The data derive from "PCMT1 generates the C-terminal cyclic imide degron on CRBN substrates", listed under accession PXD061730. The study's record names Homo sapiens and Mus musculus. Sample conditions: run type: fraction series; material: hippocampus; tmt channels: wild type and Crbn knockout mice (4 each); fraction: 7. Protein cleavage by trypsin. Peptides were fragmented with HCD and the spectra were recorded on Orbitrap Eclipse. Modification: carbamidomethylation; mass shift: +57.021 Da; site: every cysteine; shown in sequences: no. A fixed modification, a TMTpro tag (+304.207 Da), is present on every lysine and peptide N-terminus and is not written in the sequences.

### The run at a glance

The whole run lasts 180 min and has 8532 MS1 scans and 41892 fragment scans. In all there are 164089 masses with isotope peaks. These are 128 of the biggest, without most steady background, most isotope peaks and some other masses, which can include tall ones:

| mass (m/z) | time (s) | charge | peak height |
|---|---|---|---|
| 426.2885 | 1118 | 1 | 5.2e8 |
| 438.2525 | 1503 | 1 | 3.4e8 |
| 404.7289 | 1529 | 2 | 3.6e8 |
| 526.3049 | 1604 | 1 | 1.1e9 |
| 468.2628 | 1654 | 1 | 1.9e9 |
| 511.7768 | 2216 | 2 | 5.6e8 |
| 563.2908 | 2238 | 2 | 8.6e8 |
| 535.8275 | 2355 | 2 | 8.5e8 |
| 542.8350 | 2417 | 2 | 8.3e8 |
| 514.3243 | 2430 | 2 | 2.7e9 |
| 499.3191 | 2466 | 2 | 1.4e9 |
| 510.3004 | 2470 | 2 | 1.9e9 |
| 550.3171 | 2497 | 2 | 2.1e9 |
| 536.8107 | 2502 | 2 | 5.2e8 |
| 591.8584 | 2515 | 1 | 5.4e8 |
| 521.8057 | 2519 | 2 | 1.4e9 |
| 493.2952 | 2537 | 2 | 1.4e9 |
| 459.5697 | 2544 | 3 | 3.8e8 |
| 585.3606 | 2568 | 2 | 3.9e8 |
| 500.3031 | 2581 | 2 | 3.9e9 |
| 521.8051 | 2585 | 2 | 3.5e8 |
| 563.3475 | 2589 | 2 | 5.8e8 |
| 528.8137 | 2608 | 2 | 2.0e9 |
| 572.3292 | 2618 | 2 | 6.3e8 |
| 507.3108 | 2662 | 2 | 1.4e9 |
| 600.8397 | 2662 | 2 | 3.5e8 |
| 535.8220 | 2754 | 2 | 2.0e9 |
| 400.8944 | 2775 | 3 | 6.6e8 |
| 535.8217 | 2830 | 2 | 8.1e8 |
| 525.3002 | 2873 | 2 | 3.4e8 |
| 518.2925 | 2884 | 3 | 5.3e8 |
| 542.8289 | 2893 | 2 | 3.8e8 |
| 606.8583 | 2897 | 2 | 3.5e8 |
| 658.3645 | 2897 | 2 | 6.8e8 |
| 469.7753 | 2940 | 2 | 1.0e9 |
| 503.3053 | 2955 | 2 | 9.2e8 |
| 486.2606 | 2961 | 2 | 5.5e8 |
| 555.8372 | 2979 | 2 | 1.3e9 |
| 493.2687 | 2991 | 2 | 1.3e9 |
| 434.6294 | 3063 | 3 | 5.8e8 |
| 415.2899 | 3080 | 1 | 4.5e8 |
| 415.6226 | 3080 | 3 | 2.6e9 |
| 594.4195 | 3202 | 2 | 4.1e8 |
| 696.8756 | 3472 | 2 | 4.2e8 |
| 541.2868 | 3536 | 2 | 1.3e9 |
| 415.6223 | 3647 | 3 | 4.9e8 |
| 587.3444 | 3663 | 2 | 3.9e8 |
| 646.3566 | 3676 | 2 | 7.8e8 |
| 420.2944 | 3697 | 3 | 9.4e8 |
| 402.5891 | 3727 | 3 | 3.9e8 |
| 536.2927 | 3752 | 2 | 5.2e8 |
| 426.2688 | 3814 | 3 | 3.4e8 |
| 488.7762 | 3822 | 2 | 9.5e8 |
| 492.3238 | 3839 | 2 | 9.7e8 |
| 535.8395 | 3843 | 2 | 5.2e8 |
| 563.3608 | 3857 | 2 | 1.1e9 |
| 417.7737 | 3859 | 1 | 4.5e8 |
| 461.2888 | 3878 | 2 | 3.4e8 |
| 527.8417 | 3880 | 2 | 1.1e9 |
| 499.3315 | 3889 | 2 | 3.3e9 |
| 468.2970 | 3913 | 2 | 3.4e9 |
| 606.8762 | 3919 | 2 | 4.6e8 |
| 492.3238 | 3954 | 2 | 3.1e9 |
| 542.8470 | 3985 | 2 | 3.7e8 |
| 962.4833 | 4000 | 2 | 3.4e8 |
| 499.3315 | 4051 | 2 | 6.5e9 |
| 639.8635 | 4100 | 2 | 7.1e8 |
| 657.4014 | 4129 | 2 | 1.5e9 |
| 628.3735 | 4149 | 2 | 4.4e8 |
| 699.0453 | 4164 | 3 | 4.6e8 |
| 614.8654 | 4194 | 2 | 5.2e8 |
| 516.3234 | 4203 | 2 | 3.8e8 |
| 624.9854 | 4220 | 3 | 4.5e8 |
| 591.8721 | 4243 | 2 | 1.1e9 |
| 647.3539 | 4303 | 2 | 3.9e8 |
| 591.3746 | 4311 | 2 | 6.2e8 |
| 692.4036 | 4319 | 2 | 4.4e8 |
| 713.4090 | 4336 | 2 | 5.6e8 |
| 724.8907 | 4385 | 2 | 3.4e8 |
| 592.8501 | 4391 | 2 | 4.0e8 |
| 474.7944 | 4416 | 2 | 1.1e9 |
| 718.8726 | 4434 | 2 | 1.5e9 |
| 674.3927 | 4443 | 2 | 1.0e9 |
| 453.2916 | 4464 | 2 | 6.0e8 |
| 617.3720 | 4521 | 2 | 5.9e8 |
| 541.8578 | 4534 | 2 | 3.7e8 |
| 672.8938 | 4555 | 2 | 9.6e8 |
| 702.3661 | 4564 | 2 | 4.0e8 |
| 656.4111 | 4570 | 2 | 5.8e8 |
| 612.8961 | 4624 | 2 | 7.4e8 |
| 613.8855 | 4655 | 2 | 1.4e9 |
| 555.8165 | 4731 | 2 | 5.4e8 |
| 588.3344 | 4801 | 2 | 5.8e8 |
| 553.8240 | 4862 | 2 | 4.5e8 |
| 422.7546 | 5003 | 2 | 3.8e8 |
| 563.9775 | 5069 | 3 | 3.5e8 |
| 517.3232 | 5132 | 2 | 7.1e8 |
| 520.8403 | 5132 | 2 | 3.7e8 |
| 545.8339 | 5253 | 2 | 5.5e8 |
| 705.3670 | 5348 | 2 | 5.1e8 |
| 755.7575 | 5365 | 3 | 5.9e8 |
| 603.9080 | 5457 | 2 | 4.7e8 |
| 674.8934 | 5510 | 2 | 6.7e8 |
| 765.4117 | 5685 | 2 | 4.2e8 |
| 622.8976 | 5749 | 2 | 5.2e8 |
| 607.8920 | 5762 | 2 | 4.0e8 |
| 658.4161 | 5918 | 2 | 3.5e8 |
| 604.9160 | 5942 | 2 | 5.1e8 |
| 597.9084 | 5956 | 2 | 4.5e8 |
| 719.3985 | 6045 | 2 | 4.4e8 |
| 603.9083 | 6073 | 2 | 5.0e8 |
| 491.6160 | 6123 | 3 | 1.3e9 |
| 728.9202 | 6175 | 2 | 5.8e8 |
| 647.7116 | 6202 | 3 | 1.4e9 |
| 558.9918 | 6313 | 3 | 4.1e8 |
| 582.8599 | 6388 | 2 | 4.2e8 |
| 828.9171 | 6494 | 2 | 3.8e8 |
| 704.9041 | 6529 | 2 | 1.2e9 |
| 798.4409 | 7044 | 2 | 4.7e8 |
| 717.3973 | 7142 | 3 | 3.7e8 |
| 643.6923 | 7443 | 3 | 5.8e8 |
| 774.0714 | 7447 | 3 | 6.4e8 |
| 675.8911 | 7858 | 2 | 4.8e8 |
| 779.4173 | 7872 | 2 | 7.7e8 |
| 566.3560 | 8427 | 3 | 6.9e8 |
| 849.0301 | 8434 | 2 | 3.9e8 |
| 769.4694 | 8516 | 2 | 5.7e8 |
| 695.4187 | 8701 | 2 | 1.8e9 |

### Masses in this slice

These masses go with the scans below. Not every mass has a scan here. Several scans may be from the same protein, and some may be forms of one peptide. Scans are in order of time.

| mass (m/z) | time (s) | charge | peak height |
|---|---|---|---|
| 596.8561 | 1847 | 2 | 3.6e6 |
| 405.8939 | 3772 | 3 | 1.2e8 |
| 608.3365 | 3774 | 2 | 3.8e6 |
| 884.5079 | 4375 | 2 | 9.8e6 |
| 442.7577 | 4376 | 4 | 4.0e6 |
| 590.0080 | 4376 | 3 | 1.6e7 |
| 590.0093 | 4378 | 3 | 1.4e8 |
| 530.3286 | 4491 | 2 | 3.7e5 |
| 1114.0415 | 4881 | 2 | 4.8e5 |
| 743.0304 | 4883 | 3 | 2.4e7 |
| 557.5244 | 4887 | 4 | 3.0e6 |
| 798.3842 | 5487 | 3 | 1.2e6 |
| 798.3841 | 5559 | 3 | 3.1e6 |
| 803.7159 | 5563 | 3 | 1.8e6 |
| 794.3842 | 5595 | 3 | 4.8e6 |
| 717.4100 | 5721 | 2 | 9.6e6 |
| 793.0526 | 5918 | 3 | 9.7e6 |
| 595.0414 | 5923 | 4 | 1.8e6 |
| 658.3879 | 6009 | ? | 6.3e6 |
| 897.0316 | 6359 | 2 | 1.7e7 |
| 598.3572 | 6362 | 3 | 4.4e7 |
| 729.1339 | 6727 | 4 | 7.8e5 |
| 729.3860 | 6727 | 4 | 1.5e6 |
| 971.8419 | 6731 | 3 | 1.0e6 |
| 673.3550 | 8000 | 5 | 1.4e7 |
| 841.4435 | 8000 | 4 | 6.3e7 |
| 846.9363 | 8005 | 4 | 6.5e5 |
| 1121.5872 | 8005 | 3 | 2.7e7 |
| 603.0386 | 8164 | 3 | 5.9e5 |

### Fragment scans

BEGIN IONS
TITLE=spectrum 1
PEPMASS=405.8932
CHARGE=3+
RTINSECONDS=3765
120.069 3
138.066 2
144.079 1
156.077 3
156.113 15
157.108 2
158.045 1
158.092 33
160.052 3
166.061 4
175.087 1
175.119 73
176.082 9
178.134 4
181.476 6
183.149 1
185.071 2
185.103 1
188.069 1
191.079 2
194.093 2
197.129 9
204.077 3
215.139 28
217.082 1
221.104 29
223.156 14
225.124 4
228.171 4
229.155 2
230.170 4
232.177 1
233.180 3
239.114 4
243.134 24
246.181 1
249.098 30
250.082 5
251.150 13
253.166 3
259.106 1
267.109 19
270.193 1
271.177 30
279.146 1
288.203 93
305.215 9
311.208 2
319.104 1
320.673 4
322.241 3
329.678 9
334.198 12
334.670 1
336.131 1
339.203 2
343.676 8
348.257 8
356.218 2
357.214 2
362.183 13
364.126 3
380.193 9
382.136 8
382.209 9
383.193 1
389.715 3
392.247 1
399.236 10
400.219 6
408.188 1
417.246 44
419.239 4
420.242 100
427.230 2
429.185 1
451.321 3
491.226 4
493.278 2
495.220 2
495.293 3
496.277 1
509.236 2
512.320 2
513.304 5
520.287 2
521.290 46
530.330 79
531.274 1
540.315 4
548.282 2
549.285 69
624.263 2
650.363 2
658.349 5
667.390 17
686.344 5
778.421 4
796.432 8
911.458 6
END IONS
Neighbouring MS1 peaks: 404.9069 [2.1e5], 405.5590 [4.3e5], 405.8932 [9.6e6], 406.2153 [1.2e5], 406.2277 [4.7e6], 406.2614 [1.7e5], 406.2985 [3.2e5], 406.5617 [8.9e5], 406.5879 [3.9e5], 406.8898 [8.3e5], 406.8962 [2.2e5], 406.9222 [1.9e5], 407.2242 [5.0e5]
Candidates:
- DEHLELR (99%)
Assigned peaks: 420.242 (b1), 288.203 (y2), 530.330 (y4), 175.119 (y1), 549.285 (b2), 417.246 (y3), 158.092 (y1-17), 249.098 (internal EH-18), 271.177 (y2-17), 215.139 (internal LE-28), 243.134 (internal LE), 267.109 (internal EH), 667.390 (y5), 223.156 (internal HL-28), 362.183 (internal EHL-18), 251.150 (internal HL), 334.198 (y5^2+), 399.236 (y3-18), 380.193 (internal EHL), 305.215 (intact tag), 343.676 (b3^2+), 796.432 (y6), 400.219 (b4^2+), 686.344 (b3), 513.304 (y4-17), 658.349 (a3), 778.421 (y6-18), 225.124 (internal LE-18), 239.114 (internal EH-28), 389.715 (y6-18^2+), 650.363 (y5-17), 512.320 (y4-18), 157.108 (y1-18), 509.236 (internal EHLE), 493.278 (internal HLEL), 356.218 (internal LEL), 270.193 (y2-18), 334.670 (b3-18^2+), 531.274 (b2-18), 392.247 (a1)

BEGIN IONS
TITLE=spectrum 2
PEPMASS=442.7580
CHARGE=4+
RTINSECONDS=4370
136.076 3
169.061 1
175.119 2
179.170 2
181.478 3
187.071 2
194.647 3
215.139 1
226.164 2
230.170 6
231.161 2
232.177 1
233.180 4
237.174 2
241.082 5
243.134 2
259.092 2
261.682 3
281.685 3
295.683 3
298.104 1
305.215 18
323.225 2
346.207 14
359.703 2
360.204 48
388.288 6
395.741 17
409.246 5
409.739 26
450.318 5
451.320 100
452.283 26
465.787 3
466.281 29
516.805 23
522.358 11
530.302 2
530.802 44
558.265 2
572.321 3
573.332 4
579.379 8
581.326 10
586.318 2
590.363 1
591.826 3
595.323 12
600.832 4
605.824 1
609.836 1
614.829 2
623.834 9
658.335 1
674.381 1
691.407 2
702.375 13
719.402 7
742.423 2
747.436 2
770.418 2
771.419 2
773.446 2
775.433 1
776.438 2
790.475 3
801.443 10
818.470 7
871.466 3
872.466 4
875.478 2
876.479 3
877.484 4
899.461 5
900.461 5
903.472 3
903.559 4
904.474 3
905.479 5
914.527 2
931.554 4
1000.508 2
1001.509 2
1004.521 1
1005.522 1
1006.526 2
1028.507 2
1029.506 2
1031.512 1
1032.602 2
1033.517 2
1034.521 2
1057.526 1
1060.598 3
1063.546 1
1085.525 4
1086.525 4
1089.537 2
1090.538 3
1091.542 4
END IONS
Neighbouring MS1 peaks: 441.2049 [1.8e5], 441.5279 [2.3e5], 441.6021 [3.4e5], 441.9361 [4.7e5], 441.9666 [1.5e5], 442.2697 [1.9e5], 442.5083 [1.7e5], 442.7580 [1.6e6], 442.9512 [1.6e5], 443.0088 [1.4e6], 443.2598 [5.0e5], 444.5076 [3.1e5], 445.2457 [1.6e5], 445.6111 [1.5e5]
Candidates:
- REEVLEEGAK (99%)
Assigned peaks: 451.320 (y1), 360.204 (b3^2+), 530.802 (b6^2+), 466.281 (b5^2+), 409.739 (b4^2+), 516.805 (y7-17^2+), 305.215 (intact tag), 702.375 (b3-17), 595.323 (b7^2+), 522.358 (y2), 801.443 (b4-17), 581.326 (y8-17^2+), 623.834 (b8^2+), 579.379 (y3), 818.470 (b4), 719.402 (b3), 241.082 (internal EE-18), 903.559 (a5), 573.332 (b2-17), 931.554 (b5), 295.683 (b2^2+), 790.475 (a4), 261.682 (y2^2+), 1060.598 (b6), 259.092 (internal EE), 914.527 (b5-17), 1032.602 (a6), 691.407 (a3), 226.164 (y1^2+), 231.161 (b1^2+), 586.318 (b7-18^2+), 614.829 (b8-18^2+), 243.134 (internal LE), 187.071 (internal EG), 169.061 (internal EG-18), 590.363 (b2), 215.139 (internal LE-28)

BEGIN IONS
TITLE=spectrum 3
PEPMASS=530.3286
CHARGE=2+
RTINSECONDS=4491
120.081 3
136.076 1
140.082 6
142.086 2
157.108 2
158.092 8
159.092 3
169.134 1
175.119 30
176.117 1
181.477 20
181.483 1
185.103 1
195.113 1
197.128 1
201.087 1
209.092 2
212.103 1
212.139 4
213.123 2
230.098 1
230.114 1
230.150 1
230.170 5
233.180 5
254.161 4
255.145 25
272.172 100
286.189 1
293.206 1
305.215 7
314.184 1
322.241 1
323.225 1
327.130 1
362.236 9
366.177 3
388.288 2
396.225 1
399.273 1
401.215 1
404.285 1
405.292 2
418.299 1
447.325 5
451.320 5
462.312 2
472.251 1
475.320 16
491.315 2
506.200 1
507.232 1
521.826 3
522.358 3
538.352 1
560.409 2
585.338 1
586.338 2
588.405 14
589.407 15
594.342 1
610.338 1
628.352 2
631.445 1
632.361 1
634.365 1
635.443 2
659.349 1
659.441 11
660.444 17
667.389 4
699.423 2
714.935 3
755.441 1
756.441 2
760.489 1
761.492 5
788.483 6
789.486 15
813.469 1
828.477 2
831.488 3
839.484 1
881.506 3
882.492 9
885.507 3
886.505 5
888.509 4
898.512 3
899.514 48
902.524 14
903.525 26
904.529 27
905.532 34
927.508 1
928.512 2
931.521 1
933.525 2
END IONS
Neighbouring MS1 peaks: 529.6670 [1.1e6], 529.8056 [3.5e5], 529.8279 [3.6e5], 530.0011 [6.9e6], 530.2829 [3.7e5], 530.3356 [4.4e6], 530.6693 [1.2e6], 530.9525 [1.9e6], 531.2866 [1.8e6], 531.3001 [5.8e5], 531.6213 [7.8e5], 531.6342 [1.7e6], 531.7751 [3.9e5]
Candidates:
- GLLAEPR (95%)
Assigned peaks: 272.172 (y2), 175.119 (y1), 255.145 (y2-17), 475.320 (b2), 588.405 (b3), 659.441 (b4), 362.236 (b1), 158.092 (y1-17), 305.215 (intact tag), 788.483 (b5), 447.325 (a2), 254.161 (y2-18), 560.409 (a3), 157.108 (y1-18), 631.445 (a4), 401.215 (y3), 585.338 (y5), 472.251 (y4), 760.489 (a5)

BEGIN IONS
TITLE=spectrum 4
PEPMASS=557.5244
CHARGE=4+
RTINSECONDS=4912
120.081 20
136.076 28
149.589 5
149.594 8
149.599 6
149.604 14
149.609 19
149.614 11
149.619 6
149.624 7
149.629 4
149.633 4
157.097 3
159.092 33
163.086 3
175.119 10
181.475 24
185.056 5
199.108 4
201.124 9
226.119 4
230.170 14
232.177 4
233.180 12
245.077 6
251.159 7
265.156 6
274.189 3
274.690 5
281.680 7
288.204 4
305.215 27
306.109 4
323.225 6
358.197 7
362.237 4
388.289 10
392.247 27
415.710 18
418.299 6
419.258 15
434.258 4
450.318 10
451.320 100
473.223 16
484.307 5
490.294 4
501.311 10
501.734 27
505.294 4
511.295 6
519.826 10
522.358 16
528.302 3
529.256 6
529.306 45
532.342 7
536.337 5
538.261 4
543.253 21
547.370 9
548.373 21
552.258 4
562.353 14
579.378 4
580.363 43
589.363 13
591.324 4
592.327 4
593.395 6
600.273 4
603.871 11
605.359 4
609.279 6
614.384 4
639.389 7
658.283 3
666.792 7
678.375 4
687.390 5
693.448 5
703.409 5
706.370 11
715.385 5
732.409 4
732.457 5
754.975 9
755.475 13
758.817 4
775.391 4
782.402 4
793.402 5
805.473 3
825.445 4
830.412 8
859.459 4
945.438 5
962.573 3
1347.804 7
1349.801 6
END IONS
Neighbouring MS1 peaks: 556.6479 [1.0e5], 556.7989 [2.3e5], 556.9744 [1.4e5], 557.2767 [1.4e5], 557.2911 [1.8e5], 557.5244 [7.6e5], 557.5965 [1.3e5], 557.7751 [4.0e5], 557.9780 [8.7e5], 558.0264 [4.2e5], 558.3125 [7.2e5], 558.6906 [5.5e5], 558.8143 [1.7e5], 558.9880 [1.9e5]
Candidates:
- SHWDDGTNDSDLEK (99%)
Assigned peaks: 451.320 (y1), 529.306 (b2), 580.363 (y2), 159.092 (imm. W), 501.734 (b6^2+), 305.215 (intact tag), 392.247 (b1), 543.253 (b7-18^2+), 415.710 (b4^2+), 473.223 (b5^2+), 562.353 (y2-18), 501.311 (a2), 830.412 (b4), 666.792 (b9^2+), 281.680 (y2-18^2+), 358.197 (b3^2+), 511.295 (b2-18), 609.279 (b8^2+), 265.156 (b2^2+), 715.385 (b3), 687.390 (a3), 945.438 (b5), 693.448 (y3), 552.258 (b7^2+), 600.273 (b8-18^2+), 758.817 (b11-18^2+), 658.283 (b9-17^2+)
Apparently also in the isolation window: GTENSFPSPK, charge 3, m/z 557.98; its peaks: 548.373 (y2), 592.327 (b3), 706.370 (b4), 732.457 (y4), 793.402 (b5)

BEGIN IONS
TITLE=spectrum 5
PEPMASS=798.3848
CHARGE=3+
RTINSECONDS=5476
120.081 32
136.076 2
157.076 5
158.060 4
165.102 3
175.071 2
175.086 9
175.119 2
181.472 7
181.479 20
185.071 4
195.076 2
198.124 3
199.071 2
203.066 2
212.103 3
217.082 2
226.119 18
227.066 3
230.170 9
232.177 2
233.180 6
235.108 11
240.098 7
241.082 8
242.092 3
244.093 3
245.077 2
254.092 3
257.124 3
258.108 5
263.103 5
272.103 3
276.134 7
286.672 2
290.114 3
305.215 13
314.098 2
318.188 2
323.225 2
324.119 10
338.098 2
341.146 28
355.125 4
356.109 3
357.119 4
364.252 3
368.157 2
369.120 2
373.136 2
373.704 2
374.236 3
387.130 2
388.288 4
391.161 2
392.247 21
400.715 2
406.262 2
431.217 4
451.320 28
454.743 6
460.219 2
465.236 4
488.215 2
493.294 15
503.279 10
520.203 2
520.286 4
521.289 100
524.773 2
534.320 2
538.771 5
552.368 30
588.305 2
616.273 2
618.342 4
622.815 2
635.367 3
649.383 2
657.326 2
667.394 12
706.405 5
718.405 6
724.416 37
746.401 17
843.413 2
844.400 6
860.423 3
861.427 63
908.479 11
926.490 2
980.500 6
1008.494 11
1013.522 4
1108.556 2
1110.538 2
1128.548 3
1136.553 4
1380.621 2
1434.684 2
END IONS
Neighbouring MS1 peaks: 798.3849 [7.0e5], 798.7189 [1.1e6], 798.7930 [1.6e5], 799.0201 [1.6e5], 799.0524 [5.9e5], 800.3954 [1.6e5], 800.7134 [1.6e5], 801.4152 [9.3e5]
Candidates:
- SEPQDFQEDSW(+15.99)GDTK (90%)
Assigned peaks: 521.289 (b2), 861.427 (b5), 724.416 (y4), 120.081 (imm. F), 552.368 (y2), 341.146 (internal PQD), 451.320 (y1), 392.247 (b1), 226.119 (internal PQ), 746.401 (b4), 493.294 (a2), 305.215 (intact tag), 667.394 (y3), 235.108 (internal DF-28), 1008.494 (b6), 908.479 (y5-18), 503.279 (b2-18), 276.134 (internal FQ), 240.098 (internal QE-18), 980.500 (a6), 718.405 (a4), 844.400 (b5-17), 454.743 (y5-18^2+), 258.108 (internal QE), 706.405 (y4-18), 263.103 (internal DF), 618.342 (b3), 355.125 (internal QED-18), 1136.553 (b7), 1013.522 (y6), 290.114 (internal SW(+15.99)), 364.252 (a1), 227.066 (internal ED-18), 1128.548 (y7), 198.124 (internal PQ-28), 272.103 (internal SW(+15.99)-18), 244.093 (internal QD), 203.066 (internal DS), 199.071 (internal DT-18), 373.136 (internal QED), 175.071 (internal DS-28), 1110.538 (y7-18), 926.490 (y5), 488.215 (internal PQDF), 1108.556 (a7), 649.383 (y3-18), 616.273 (internal PQDFQ), 1380.621 (b9), 843.413 (b5-18), 217.082 (internal DT), 391.161 (internal QDF), 245.077 (internal ED), 520.203 (internal DFQE)

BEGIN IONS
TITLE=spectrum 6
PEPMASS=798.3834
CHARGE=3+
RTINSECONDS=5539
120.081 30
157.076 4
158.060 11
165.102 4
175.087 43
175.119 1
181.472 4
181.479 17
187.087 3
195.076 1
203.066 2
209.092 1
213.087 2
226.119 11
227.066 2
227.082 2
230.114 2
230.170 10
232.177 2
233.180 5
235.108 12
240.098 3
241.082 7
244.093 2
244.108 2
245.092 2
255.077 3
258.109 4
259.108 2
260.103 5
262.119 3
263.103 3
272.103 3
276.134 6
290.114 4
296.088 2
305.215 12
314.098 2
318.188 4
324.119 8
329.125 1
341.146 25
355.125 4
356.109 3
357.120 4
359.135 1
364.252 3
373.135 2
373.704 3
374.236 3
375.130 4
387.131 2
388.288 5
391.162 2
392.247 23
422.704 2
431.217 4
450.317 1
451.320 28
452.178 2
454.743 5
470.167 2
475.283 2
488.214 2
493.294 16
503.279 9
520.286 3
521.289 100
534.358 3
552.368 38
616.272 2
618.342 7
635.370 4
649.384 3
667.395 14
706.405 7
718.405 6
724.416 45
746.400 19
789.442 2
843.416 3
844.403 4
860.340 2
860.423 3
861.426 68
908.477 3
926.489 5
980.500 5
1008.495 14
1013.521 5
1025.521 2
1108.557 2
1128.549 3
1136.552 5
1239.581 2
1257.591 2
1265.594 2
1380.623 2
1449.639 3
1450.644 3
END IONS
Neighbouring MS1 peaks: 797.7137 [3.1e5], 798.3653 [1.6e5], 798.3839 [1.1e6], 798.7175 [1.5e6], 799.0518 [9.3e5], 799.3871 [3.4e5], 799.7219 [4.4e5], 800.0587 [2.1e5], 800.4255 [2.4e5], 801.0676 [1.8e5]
The same precursor as scan 5. Recurring here: scan 5's b9, y1, y2, y3, y4, y5, y6 and y7.
Candidates:
- SEPQDFQEDSW(+15.99)GDTK (90%)
Assigned peaks: 521.289 (b2), 861.426 (b5), 724.416 (y4), 552.368 (y2), 120.081 (imm. F), 451.320 (y1), 341.146 (internal PQD), 392.247 (b1), 746.400 (b4), 493.294 (a2), 1008.495 (b6), 667.395 (y3), 305.215 (intact tag), 235.108 (internal DF-28), 226.119 (internal PQ), 503.279 (b2-18), 706.405 (y4-18), 618.342 (b3), 718.405 (a4), 276.134 (internal FQ), 926.489 (y5), 980.500 (a6), 1136.552 (b7), 454.743 (y5-18^2+), 1013.521 (y6), 260.103 (internal W(+15.99)G), 355.125 (internal QED-18), 375.130 (internal W(+15.99)GD), 258.109 (internal QE), 844.403 (b5-17), 290.114 (internal SW(+15.99)), 1128.549 (y7), 262.119 (internal SW(+15.99)-28), 240.098 (internal QE-18), 534.358 (y2-18), 649.384 (y3-18), 272.103 (internal SW(+15.99)-18), 908.477 (y5-18), 1450.644 (b10-18 13C), 843.416 (b5-18), 263.103 (internal DF), 364.252 (a1), 1449.639 (b10-18), 1380.623 (b9), 616.272 (internal PQDFQ), 488.214 (internal PQDF), 244.093 (internal QD), 1265.594 (b8), 203.066 (internal DS), 373.135 (internal QED), 1108.557 (a7), 230.114 (internal QE-28), 1257.591 (y8), 391.162 (internal QDF), 1239.581 (y8-18)

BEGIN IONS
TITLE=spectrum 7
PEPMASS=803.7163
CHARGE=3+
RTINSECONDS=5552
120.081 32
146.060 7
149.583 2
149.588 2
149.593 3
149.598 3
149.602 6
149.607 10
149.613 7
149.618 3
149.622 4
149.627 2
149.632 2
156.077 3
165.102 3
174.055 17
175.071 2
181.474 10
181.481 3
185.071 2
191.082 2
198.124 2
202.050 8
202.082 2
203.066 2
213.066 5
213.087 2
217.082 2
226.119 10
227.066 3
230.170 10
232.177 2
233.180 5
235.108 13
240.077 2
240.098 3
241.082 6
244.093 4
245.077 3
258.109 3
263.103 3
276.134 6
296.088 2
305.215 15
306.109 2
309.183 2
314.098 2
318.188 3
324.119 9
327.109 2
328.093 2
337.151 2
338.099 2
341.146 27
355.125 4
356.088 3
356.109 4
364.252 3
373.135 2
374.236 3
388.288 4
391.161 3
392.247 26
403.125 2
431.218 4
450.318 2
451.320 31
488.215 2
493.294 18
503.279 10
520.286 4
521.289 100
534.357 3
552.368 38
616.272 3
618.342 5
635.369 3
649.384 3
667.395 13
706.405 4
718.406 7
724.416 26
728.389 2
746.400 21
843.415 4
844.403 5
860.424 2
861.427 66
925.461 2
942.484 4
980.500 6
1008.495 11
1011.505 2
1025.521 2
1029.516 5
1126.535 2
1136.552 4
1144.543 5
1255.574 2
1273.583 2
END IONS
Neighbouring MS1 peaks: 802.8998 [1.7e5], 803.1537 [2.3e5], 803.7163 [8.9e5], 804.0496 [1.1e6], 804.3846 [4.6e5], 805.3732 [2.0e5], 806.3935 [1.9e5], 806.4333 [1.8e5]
Compared with scan 5, the neutral mass is about 15.99 Da heavier. Shared peaks include that scan's b4, b5, b6, b7, y1, y2, y3 and y4. Shifted by that mass: scan 5's y5 to 942.484, y6 to 1029.516, y7 to 1144.543.
Candidates:
- SEPQDFQEDSW(+31.99)GDTK (90%)
Assigned peaks: 521.289 (b2), 861.427 (b5), 552.368 (y2), 120.081 (imm. F), 451.320 (y1), 341.146 (internal PQD), 724.416 (y4), 392.247 (b1), 746.400 (b4), 493.294 (a2), 305.215 (intact tag), 235.108 (internal DF-28), 667.395 (y3), 1008.495 (b6), 226.119 (internal PQ), 503.279 (b2-18), 718.406 (a4), 980.500 (a6), 276.134 (internal FQ), 618.342 (b3), 844.403 (b5-17), 1029.516 (y6), 1144.543 (y7), 706.405 (y4-18), 942.484 (y5), 843.415 (b5-18), 355.125 (internal QED-18), 244.093 (internal QD), 1136.552 (b7), 649.384 (y3-18), 364.252 (a1), 258.109 (internal QE), 245.077 (internal ED), 227.066 (internal ED-18), 240.098 (internal QE-18), 263.103 (internal DF), 534.357 (y2-18), 616.272 (internal PQDFQ), 391.161 (internal QDF), 175.071 (internal DS-28), 203.066 (internal DS), 1126.535 (y7-18), 1273.583 (y8), 1011.505 (y6-18), 925.461 (y5-17), 198.124 (internal PQ-28), 306.109 (internal SW(+31.99)), 373.135 (internal QED), 488.215 (internal PQDF), 217.082 (internal DT), 1255.574 (y8-18), 728.389 (b4-18)

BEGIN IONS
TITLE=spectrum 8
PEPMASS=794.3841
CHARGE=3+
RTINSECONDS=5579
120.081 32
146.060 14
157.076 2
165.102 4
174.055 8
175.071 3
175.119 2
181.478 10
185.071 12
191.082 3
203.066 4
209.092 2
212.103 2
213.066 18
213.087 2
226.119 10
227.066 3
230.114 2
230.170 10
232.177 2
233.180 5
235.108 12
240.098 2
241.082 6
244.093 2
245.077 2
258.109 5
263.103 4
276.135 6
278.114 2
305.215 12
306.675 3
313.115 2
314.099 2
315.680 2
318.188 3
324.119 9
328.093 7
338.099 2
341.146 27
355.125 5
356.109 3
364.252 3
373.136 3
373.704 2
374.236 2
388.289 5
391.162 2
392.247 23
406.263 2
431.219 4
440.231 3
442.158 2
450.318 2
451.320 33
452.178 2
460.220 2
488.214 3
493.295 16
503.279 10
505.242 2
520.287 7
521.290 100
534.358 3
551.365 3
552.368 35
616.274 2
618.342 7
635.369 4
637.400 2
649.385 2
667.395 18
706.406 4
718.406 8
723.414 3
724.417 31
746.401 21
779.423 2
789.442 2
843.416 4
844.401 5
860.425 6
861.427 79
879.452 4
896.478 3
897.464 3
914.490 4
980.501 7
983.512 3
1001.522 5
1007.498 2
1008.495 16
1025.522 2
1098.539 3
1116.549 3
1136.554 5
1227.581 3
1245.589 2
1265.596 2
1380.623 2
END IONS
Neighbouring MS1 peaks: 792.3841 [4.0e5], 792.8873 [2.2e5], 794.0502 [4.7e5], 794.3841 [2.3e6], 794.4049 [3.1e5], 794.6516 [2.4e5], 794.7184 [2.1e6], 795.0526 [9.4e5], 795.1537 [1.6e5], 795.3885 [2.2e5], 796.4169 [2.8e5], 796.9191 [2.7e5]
Relative to scan 6, this peptide measures about 12.00 Da lighter. The peaks in common include scan 6's b6, b7, b8, b9, y1, y2, y3 and y4. Moved by the same mass: that scan's y5 to 914.490, y6 to 1001.522, y7 to 1116.549, y8 to 1245.589.
Candidates:
- SEPQDFQEDSW(+3.99)GDTK (90%)
Assigned peaks: 521.290 (b2), 861.427 (b5), 552.368 (y2), 451.320 (y1), 120.081 (imm. F), 724.417 (y4), 341.146 (internal PQD), 392.247 (b1), 746.401 (b4), 667.395 (y3), 493.295 (a2), 1008.495 (b6), 305.215 (intact tag), 235.108 (internal DF-28), 503.279 (b2-18), 226.119 (internal PQ), 718.406 (a4), 980.501 (a6), 618.342 (b3), 276.135 (internal FQ), 844.401 (b5-17), 355.125 (internal QED-18), 1136.554 (b7), 1001.522 (y6), 258.109 (internal QE), 203.066 (internal DS), 843.416 (b5-18), 263.103 (internal DF), 914.490 (y5), 706.406 (y4-18), 1116.549 (y7), 983.512 (y6-18), 364.252 (a1), 897.464 (y5-17), 227.066 (internal ED-18), 896.478 (y5-18), 373.136 (internal QED), 1098.539 (y7-18), 1227.581 (y8-18), 175.071 (internal DS-28), 488.214 (internal PQDF), 534.358 (y2-18), 240.098 (internal QE-18), 649.385 (y3-18), 245.077 (internal ED), 1245.589 (y8), 244.093 (internal QD), 1265.596 (b8), 278.114 (internal SW(+3.99)), 230.114 (internal QE-28), 391.162 (internal QDF), 616.274 (internal PQDFQ), 1380.623 (b9)

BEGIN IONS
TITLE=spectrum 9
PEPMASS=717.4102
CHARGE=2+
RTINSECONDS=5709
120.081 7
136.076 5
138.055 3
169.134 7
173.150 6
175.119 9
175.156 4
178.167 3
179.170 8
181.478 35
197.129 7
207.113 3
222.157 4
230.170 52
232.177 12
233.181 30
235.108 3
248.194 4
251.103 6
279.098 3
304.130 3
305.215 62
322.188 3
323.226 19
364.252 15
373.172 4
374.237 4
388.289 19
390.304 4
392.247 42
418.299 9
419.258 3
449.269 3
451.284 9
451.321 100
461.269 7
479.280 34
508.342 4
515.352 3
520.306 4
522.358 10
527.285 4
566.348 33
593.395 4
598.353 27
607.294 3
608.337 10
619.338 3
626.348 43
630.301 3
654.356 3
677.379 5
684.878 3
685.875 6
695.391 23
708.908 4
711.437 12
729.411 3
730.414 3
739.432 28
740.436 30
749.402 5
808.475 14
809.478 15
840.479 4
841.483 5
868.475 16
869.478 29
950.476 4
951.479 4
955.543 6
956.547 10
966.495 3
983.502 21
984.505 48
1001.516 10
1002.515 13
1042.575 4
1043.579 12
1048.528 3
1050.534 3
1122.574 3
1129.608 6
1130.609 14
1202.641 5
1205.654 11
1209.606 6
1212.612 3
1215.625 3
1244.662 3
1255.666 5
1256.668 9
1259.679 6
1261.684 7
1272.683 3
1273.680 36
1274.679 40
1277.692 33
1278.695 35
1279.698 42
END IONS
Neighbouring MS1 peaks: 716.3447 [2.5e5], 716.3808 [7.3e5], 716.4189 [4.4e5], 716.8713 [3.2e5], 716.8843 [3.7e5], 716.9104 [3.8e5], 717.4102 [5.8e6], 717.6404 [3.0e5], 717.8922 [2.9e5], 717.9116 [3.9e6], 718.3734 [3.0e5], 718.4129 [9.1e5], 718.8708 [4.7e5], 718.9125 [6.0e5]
Candidates:
- SSFLEDK (99%)
Assigned peaks: 451.321 (y1), 305.215 (intact tag), 626.348 (b3), 392.247 (b1), 479.280 (b2), 566.348 (y2), 739.432 (b4), 598.353 (a3), 695.391 (y3), 983.502 (b6), 868.475 (b5), 364.252 (a1), 809.478 (y4 13C), 808.475 (y4), 711.437 (a4), 608.337 (b3-18), 451.284 (a2), 461.269 (b2-18), 120.081 (imm. F), 955.543 (y5), 677.379 (y3-18), 1042.575 (y6), 840.479 (a5)

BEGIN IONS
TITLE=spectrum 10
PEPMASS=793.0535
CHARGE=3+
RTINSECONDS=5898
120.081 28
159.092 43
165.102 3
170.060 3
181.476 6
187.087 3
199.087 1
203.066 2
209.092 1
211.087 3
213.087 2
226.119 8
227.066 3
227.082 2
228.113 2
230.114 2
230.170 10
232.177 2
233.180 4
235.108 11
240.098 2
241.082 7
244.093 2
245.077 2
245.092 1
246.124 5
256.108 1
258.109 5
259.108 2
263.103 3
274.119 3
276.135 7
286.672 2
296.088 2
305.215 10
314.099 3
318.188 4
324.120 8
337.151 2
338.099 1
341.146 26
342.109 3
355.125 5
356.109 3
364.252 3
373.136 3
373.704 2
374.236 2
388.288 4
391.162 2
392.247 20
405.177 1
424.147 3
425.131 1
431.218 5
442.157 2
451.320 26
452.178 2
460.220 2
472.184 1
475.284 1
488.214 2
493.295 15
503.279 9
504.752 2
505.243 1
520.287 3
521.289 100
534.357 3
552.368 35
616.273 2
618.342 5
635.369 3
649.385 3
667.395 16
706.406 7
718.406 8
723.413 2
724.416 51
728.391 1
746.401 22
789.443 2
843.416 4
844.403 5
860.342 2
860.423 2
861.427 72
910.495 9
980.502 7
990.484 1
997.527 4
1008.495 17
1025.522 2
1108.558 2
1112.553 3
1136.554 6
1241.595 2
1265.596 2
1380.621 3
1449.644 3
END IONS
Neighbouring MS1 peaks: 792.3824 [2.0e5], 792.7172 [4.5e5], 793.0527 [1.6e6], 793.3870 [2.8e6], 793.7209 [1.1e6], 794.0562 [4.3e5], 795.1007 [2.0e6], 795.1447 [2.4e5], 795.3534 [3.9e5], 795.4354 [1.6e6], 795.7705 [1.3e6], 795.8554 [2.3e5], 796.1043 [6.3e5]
Against scan 8, the neutral mass is about 3.99 Da lighter. Recurring here: scan 8's b6, b7, b8, b9, y1, y2, y3 and y4. Moved by the same mass: that scan's y5 to 910.495, y6 to 997.527, y7 to 1112.553, y8 to 1241.595.
Candidates:
- SEPQDFQEDSWGDTK (99%)
Assigned peaks: 521.289 (b2), 861.427 (b5), 724.416 (y4), 159.092 (imm. W), 552.368 (y2), 120.081 (imm. F), 341.146 (internal PQD), 451.320 (y1), 746.401 (b4), 392.247 (b1), 1008.495 (b6), 667.395 (y3), 493.295 (a2), 235.108 (internal DF-28), 305.215 (intact tag), 503.279 (b2-18), 910.495 (y5), 226.119 (internal PQ), 718.406 (a4), 706.406 (y4-18), 980.502 (y6-17), 276.135 (internal FQ), 1136.554 (b7), 844.403 (b5-17), 618.342 (b3), 246.124 (internal SW-28), 258.109 (internal QE), 355.125 (internal QED-18), 997.527 (y6), 843.416 (b5-18), 227.066 (internal ED-18), 263.103 (internal DF), 1380.621 (b9), 1112.553 (y7), 373.136 (internal QED), 1449.644 (b10-18), 649.385 (y3-18), 364.252 (a1), 274.119 (internal SW), 534.357 (y2-18), 240.098 (internal QE-18), 244.093 (internal QD), 488.214 (internal PQDF), 203.066 (internal DS), 391.162 (internal QDF), 1265.596 (b8), 1108.558 (a7), 245.077 (internal ED), 616.273 (internal PQDFQ), 1241.595 (y8), 230.114 (internal QE-28), 728.391 (b4-18), 256.108 (internal SW-18), 990.484 (b6-18), 405.177 (internal FQE)

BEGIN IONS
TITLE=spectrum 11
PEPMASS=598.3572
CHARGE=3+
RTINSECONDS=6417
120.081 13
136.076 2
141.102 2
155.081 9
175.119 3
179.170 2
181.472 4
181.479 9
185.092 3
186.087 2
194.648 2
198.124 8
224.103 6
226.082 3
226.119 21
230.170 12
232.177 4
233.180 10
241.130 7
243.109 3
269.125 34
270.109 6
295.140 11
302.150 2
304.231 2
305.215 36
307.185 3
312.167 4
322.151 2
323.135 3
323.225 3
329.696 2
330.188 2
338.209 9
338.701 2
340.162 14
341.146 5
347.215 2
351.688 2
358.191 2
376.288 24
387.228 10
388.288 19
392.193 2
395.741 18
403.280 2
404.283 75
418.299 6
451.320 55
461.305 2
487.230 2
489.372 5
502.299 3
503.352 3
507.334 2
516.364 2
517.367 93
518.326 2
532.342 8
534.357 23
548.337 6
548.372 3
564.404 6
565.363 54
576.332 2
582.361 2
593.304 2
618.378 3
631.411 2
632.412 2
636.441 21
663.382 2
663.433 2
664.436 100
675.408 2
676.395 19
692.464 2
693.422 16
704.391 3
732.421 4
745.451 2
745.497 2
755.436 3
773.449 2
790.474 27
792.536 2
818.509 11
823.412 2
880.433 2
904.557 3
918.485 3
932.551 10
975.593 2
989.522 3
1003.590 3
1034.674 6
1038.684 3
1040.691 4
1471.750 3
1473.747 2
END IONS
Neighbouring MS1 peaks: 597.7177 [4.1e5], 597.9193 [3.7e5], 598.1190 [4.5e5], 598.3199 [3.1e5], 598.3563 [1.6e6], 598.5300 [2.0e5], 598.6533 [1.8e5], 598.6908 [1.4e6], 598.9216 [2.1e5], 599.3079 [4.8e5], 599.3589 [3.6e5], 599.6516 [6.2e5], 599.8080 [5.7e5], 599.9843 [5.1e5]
Candidates:
- VLFPGNAPQNK (99%)
Assigned peaks: 664.436 (b3), 517.367 (b2), 404.283 (b1), 451.320 (y1), 565.363 (y2), 305.215 (intact tag), 269.125 (internal PGN), 790.474 (y4), 376.288 (a1), 636.441 (a3), 226.119 (internal PQ), 676.395 (y3-17), 395.741 (y4^2+), 693.422 (y3), 340.162 (internal PQN), 120.081 (imm. F), 818.509 (b5), 387.228 (y4-17^2+), 932.551 (b6), 155.081 (internal PG), 198.124 (internal PQ-28), 548.337 (y2-17), 489.372 (a2), 1003.590 (b7), 243.109 (internal QN), 904.557 (a6), 675.408 (y3-18), 773.449 (y4-17), 347.215 (y3^2+), 302.150 (internal FPG), 338.701 (y3-17^2+), 186.087 (internal NA), 975.593 (a7)

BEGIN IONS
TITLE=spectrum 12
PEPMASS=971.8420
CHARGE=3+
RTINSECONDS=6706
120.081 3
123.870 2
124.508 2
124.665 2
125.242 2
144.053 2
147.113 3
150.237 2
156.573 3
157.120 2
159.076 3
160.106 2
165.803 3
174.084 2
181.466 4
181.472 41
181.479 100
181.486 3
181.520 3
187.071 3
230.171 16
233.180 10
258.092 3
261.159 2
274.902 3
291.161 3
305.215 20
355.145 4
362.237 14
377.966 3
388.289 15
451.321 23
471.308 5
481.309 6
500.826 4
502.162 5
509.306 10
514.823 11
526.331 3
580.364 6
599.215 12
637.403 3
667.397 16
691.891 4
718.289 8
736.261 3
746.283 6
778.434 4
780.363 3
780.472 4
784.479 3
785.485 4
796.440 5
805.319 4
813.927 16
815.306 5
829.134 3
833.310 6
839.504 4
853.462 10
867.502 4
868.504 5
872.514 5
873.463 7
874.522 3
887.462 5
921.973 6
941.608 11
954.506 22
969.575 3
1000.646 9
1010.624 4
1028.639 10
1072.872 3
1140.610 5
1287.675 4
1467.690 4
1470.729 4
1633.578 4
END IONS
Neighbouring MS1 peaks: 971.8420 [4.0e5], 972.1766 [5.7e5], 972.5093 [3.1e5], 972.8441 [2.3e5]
Candidates:
- GFKSPPCEDFSVTGESEK (99%)
Assigned peaks: 451.321 (y1), 954.506 (y6), 305.215 (intact tag), 667.397 (y3), 813.927 (b9^2+), 362.237 (b1), 599.215 (internal PPCED), 514.823 (b4^2+), 941.608 (b3), 1028.639 (b4), 509.306 (b2), 853.462 (y5), 1000.646 (a4), 580.364 (y2), 481.309 (a2), 746.283 (internal PPCEDF), 921.973 (b11-18^2+), 1140.610 (y8), 796.440 (y4), 502.162 (internal PCED), 471.308 (b3^2+), 887.462 (b10^2+), 691.891 (b7^2+), 1010.624 (b4-18), 355.145 (internal PPC), 1287.675 (y9), 778.434 (y4-18), 120.081 (imm. F), 736.261 (internal PCEDFS)

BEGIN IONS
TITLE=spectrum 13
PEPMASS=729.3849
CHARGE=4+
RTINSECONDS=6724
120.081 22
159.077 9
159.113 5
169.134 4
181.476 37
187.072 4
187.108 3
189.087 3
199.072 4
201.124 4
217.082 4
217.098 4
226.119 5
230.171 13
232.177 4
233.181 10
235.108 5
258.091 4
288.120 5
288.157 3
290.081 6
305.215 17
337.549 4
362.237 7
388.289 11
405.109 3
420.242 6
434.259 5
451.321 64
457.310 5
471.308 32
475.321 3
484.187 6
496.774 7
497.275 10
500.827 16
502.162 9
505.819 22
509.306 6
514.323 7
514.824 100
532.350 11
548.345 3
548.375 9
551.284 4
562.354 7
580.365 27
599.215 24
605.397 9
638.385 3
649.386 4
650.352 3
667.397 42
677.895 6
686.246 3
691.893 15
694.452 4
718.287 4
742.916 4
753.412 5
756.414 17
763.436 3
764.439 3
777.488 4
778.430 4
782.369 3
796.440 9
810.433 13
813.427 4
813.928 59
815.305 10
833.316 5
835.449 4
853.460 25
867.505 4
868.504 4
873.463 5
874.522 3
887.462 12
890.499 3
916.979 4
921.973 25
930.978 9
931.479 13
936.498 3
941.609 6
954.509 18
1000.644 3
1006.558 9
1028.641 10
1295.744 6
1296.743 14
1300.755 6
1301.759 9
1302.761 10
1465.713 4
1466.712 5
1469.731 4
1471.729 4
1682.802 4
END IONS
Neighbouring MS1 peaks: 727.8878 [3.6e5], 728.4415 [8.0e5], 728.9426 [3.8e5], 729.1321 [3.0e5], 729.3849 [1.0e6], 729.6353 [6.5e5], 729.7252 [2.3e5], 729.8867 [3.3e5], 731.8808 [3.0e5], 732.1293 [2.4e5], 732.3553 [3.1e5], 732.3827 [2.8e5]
Candidates:
- GFKSPPCEDFSVTGESEK isolated at M+1 (99%)
Assigned peaks: 514.824 (b4^2+), 451.321 (y1), 813.928 (b9^2+), 667.397 (y3), 471.308 (b3^2+), 580.365 (y2), 921.973 (b11-18^2+), 853.460 (y5), 599.215 (internal PPCED), 120.081 (imm. F), 505.819 (b4-18^2+), 954.509 (y6), 756.414 (b8^2+), 305.215 (intact tag), 691.893 (b7^2+), 931.479 (b11^2+ 13C), 887.462 (b10^2+), 1028.641 (b4), 930.978 (b11^2+), 502.162 (internal PCED), 796.440 (y4), 159.077 (internal TG), 362.237 (b1), 562.354 (y2-18), 509.306 (b2), 484.187 (internal PPCE), 290.081 (internal CE), 941.609 (b3), 235.108 (internal FS), 159.113 (internal SV-28), 288.120 (internal TGE), 199.072 (internal ES-18), 217.082 (internal ES), 187.072 (internal GE), 201.124 (internal VT), 217.098 (internal FS-18), 258.091 (internal PC), 835.449 (y5-18), 778.430 (y4-18), 649.386 (y3-18), 405.109 (internal CED), 1000.644 (a4), 288.157 (internal SVT), 936.498 (y6-18), 189.087 (internal ES-28), 187.108 (internal SV)

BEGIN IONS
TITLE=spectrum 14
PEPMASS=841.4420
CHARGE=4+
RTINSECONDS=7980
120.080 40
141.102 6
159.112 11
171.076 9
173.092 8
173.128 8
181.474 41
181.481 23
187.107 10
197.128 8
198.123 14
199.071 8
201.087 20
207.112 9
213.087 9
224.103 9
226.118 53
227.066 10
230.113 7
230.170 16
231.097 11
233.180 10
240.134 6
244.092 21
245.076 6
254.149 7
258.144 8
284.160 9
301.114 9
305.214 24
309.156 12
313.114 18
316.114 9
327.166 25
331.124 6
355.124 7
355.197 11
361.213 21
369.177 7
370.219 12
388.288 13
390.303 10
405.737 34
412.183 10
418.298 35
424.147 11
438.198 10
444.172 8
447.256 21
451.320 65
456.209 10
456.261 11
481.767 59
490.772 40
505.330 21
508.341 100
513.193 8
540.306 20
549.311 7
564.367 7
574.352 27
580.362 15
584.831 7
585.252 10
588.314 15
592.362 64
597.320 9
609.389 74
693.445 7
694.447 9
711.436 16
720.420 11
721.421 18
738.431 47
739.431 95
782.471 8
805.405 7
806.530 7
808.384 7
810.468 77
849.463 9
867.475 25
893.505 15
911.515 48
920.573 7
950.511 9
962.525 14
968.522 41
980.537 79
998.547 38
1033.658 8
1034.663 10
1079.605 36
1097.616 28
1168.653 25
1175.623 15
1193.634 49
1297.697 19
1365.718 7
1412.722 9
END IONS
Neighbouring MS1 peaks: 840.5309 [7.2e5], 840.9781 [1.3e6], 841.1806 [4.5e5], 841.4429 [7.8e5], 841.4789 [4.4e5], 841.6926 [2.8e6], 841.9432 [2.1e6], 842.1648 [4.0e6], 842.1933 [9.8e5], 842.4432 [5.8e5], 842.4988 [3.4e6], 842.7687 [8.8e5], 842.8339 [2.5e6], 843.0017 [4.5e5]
Candidates:
- LSSFATSVAEDQSVASLTAPQTEETGK (99%)
Assigned peaks: 508.341 (y2), 739.431 (b4), 980.537 (b7-18), 810.468 (b5), 609.389 (y3), 451.320 (y1), 592.362 (b3), 226.118 (internal PQ), 1193.634 (y8), 911.515 (b6), 738.431 (y4), 968.522 (y6), 120.080 (imm. F), 998.547 (b7), 1079.605 (b8-18), 418.298 (b1), 1097.616 (b8), 574.352 (b3-18), 327.166 (internal PQT), 1168.653 (b9), 867.475 (y5), 305.214 (intact tag), 244.092 (internal DQ), 505.330 (b2), 201.087 (internal AE), 1297.697 (b10), 721.421 (b4-18), 313.114 (internal DQS-18), 711.436 (a4), 893.505 (b6-18), 588.314 (y8-18^2+), 1175.623 (y8-18), 198.123 (internal PQ-28), 309.156 (internal PQT-18), 159.112 (internal SV-28), 720.420 (y4-18), 231.097 (internal TE), 390.303 (a1), 187.107 (internal SV), 456.209 (internal PQTE), 227.066 (internal ED-18), 585.252 (internal PQTEE), 213.087 (internal TE-18), 597.320 (y8^2+), 1412.722 (b11), 950.511 (y6-18), 316.114 (internal AED), 849.463 (y5-18), 258.144 (internal SVA), 173.092 (internal AT), 782.471 (a5), 444.172 (internal AEDQ), 230.113 (internal QT), 564.367 (a3), 1365.718 (y10), 240.134 (internal SVA-18), 245.076 (internal ED), 331.124 (internal DQS)

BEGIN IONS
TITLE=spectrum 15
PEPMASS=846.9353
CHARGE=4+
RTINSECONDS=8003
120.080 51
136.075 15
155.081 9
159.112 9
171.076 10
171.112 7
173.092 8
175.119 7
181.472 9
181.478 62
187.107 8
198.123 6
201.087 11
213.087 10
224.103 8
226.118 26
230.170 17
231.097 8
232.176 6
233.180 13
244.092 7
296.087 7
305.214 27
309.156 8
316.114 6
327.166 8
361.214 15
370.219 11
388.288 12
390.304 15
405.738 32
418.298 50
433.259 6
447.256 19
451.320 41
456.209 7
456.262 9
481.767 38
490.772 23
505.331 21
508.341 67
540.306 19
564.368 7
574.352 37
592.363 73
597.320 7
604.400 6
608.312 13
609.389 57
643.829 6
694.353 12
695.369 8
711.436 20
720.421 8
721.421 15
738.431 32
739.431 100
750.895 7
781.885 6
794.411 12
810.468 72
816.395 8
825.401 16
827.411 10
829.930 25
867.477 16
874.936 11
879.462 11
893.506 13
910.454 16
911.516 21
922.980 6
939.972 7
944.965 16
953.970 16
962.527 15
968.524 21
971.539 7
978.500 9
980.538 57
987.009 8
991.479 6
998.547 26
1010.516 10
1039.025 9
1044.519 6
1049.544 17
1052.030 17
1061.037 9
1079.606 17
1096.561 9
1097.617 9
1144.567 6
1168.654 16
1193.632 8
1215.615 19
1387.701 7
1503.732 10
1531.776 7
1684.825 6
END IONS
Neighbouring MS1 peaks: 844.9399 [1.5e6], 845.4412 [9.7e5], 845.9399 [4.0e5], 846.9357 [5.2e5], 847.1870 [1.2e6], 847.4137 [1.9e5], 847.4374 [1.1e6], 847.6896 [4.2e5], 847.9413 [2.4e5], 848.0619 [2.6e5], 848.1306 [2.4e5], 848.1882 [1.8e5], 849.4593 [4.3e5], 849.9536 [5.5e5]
Candidates: unidentified

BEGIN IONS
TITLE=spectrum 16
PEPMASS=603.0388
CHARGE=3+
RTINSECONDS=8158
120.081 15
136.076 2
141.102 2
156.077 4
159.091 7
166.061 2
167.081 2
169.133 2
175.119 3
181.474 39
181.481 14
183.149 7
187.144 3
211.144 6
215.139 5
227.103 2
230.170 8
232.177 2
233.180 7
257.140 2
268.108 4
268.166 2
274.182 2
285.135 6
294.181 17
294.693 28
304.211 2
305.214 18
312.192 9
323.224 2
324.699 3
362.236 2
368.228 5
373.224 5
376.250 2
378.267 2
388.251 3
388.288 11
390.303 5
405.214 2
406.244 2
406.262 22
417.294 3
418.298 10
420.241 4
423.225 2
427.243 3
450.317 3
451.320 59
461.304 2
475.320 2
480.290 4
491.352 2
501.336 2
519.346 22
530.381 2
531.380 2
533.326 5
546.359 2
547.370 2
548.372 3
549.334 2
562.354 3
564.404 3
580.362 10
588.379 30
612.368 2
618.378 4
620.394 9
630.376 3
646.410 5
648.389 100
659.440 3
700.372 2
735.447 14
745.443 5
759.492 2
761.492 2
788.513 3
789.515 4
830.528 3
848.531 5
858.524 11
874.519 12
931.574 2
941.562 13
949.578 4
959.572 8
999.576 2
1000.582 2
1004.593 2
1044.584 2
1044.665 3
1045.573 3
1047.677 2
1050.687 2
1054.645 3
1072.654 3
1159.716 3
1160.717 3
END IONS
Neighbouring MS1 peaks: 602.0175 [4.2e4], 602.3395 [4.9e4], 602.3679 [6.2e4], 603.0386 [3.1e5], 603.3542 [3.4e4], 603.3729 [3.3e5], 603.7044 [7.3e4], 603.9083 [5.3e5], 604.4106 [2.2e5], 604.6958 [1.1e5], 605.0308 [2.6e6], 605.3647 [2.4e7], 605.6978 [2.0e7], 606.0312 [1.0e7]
Candidates:
- TIEPLTLFHK (99%)
Assigned peaks: 648.389 (b3), 451.320 (y1), 588.379 (y2), 294.693 (y2^2+), 519.346 (b2), 406.262 (b1), 305.214 (intact tag), 294.181 (internal PLT-18), 120.081 (imm. F), 735.447 (y3), 941.562 (b6-18), 858.524 (b5), 580.362 (y7^2+), 312.192 (internal PLT), 620.394 (a3), 959.572 (b6), 183.149 (internal PL-28), 285.135 (internal FH), 211.144 (internal PL), 215.139 (internal LT), 368.228 (y3^2+), 848.531 (y4), 745.443 (b4), 949.578 (y5), 1072.654 (b7), 1044.665 (a7), 187.144 (internal LT-28), 630.376 (b3-18), 1160.717 (y7 13C), 1159.716 (y7), 830.528 (a5), 1054.645 (b7-18), 257.140 (internal FH-28), 931.574 (y5-18), 491.352 (a2), 501.336 (b2-18), 378.267 (a1), 227.103 (internal EP)

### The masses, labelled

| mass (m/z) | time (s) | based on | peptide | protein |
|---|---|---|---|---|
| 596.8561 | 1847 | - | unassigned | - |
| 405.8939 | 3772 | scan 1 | DEHLELR | Map1a |
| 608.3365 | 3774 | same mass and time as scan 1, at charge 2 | DEHLELR | Map1a |
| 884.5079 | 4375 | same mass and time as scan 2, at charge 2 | REEVLEEGAK | Map1a |
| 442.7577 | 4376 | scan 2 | REEVLEEGAK | Map1a |
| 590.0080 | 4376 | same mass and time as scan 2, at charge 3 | REEVLEEGAK | Map1a |
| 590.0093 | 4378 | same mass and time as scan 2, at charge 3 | REEVLEEGAK | Map1a |
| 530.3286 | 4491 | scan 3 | GLLAEPR | Map1a (or a close relative) |
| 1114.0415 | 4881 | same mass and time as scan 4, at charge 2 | SHWDDGTNDSDLEK | Map1a |
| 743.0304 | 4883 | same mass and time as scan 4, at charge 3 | SHWDDGTNDSDLEK | Map1a |
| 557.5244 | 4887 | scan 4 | SHWDDGTNDSDLEK | Map1a |
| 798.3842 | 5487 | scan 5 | SEPQDFQEDSW(+15.99)GDTK | Map1a |
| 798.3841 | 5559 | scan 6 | SEPQDFQEDSW(+15.99)GDTK | Map1a |
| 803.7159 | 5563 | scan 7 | SEPQDFQEDSW(+31.99)GDTK | Map1a |
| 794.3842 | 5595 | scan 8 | SEPQDFQEDSW(+3.99)GDTK | Map1a |
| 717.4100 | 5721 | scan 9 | SSFLEDK | Map1a |
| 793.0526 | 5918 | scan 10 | SEPQDFQEDSWGDTK | Map1a |
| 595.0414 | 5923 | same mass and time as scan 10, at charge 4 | SEPQDFQEDSWGDTK | Map1a |
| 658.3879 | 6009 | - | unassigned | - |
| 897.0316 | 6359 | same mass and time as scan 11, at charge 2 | VLFPGNAPQNK | Map1a |
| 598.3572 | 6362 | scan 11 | VLFPGNAPQNK | Map1a |
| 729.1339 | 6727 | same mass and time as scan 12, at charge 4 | GFKSPPCEDFSVTGESEK | Map1a |
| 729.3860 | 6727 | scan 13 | GFKSPPCEDFSVTGESEK isolated at M+1 | Map1a |
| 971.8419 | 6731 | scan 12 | GFKSPPCEDFSVTGESEK | Map1a |
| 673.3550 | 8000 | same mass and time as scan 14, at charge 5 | LSSFATSVAEDQSVASLTAPQTEETGK | Map1a |
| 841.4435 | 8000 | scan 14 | LSSFATSVAEDQSVASLTAPQTEETGK | Map1a |
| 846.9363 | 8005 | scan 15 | unassigned | - |
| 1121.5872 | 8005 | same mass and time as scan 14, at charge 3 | LSSFATSVAEDQSVASLTAPQTEETGK | Map1a |
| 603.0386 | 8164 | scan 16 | TIEPLTLFHK | Map1a |

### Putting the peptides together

- Scans 1, 2, 3, 4, 5, 6, 7, 8, 9, 10, 11, 12, 13, 14 and 16: 10 peptides of Microtubule-associated protein 1A (Map1a, Q9QYR6). These scans cover residues 183-192, 265-275, 337-346, 544-550, 837-863, 905-922, 1014-1028, 1463-1469, 1561-1567 and 2073-2086 of its 2776 residues. 1 of the peptides could also come from a close relative.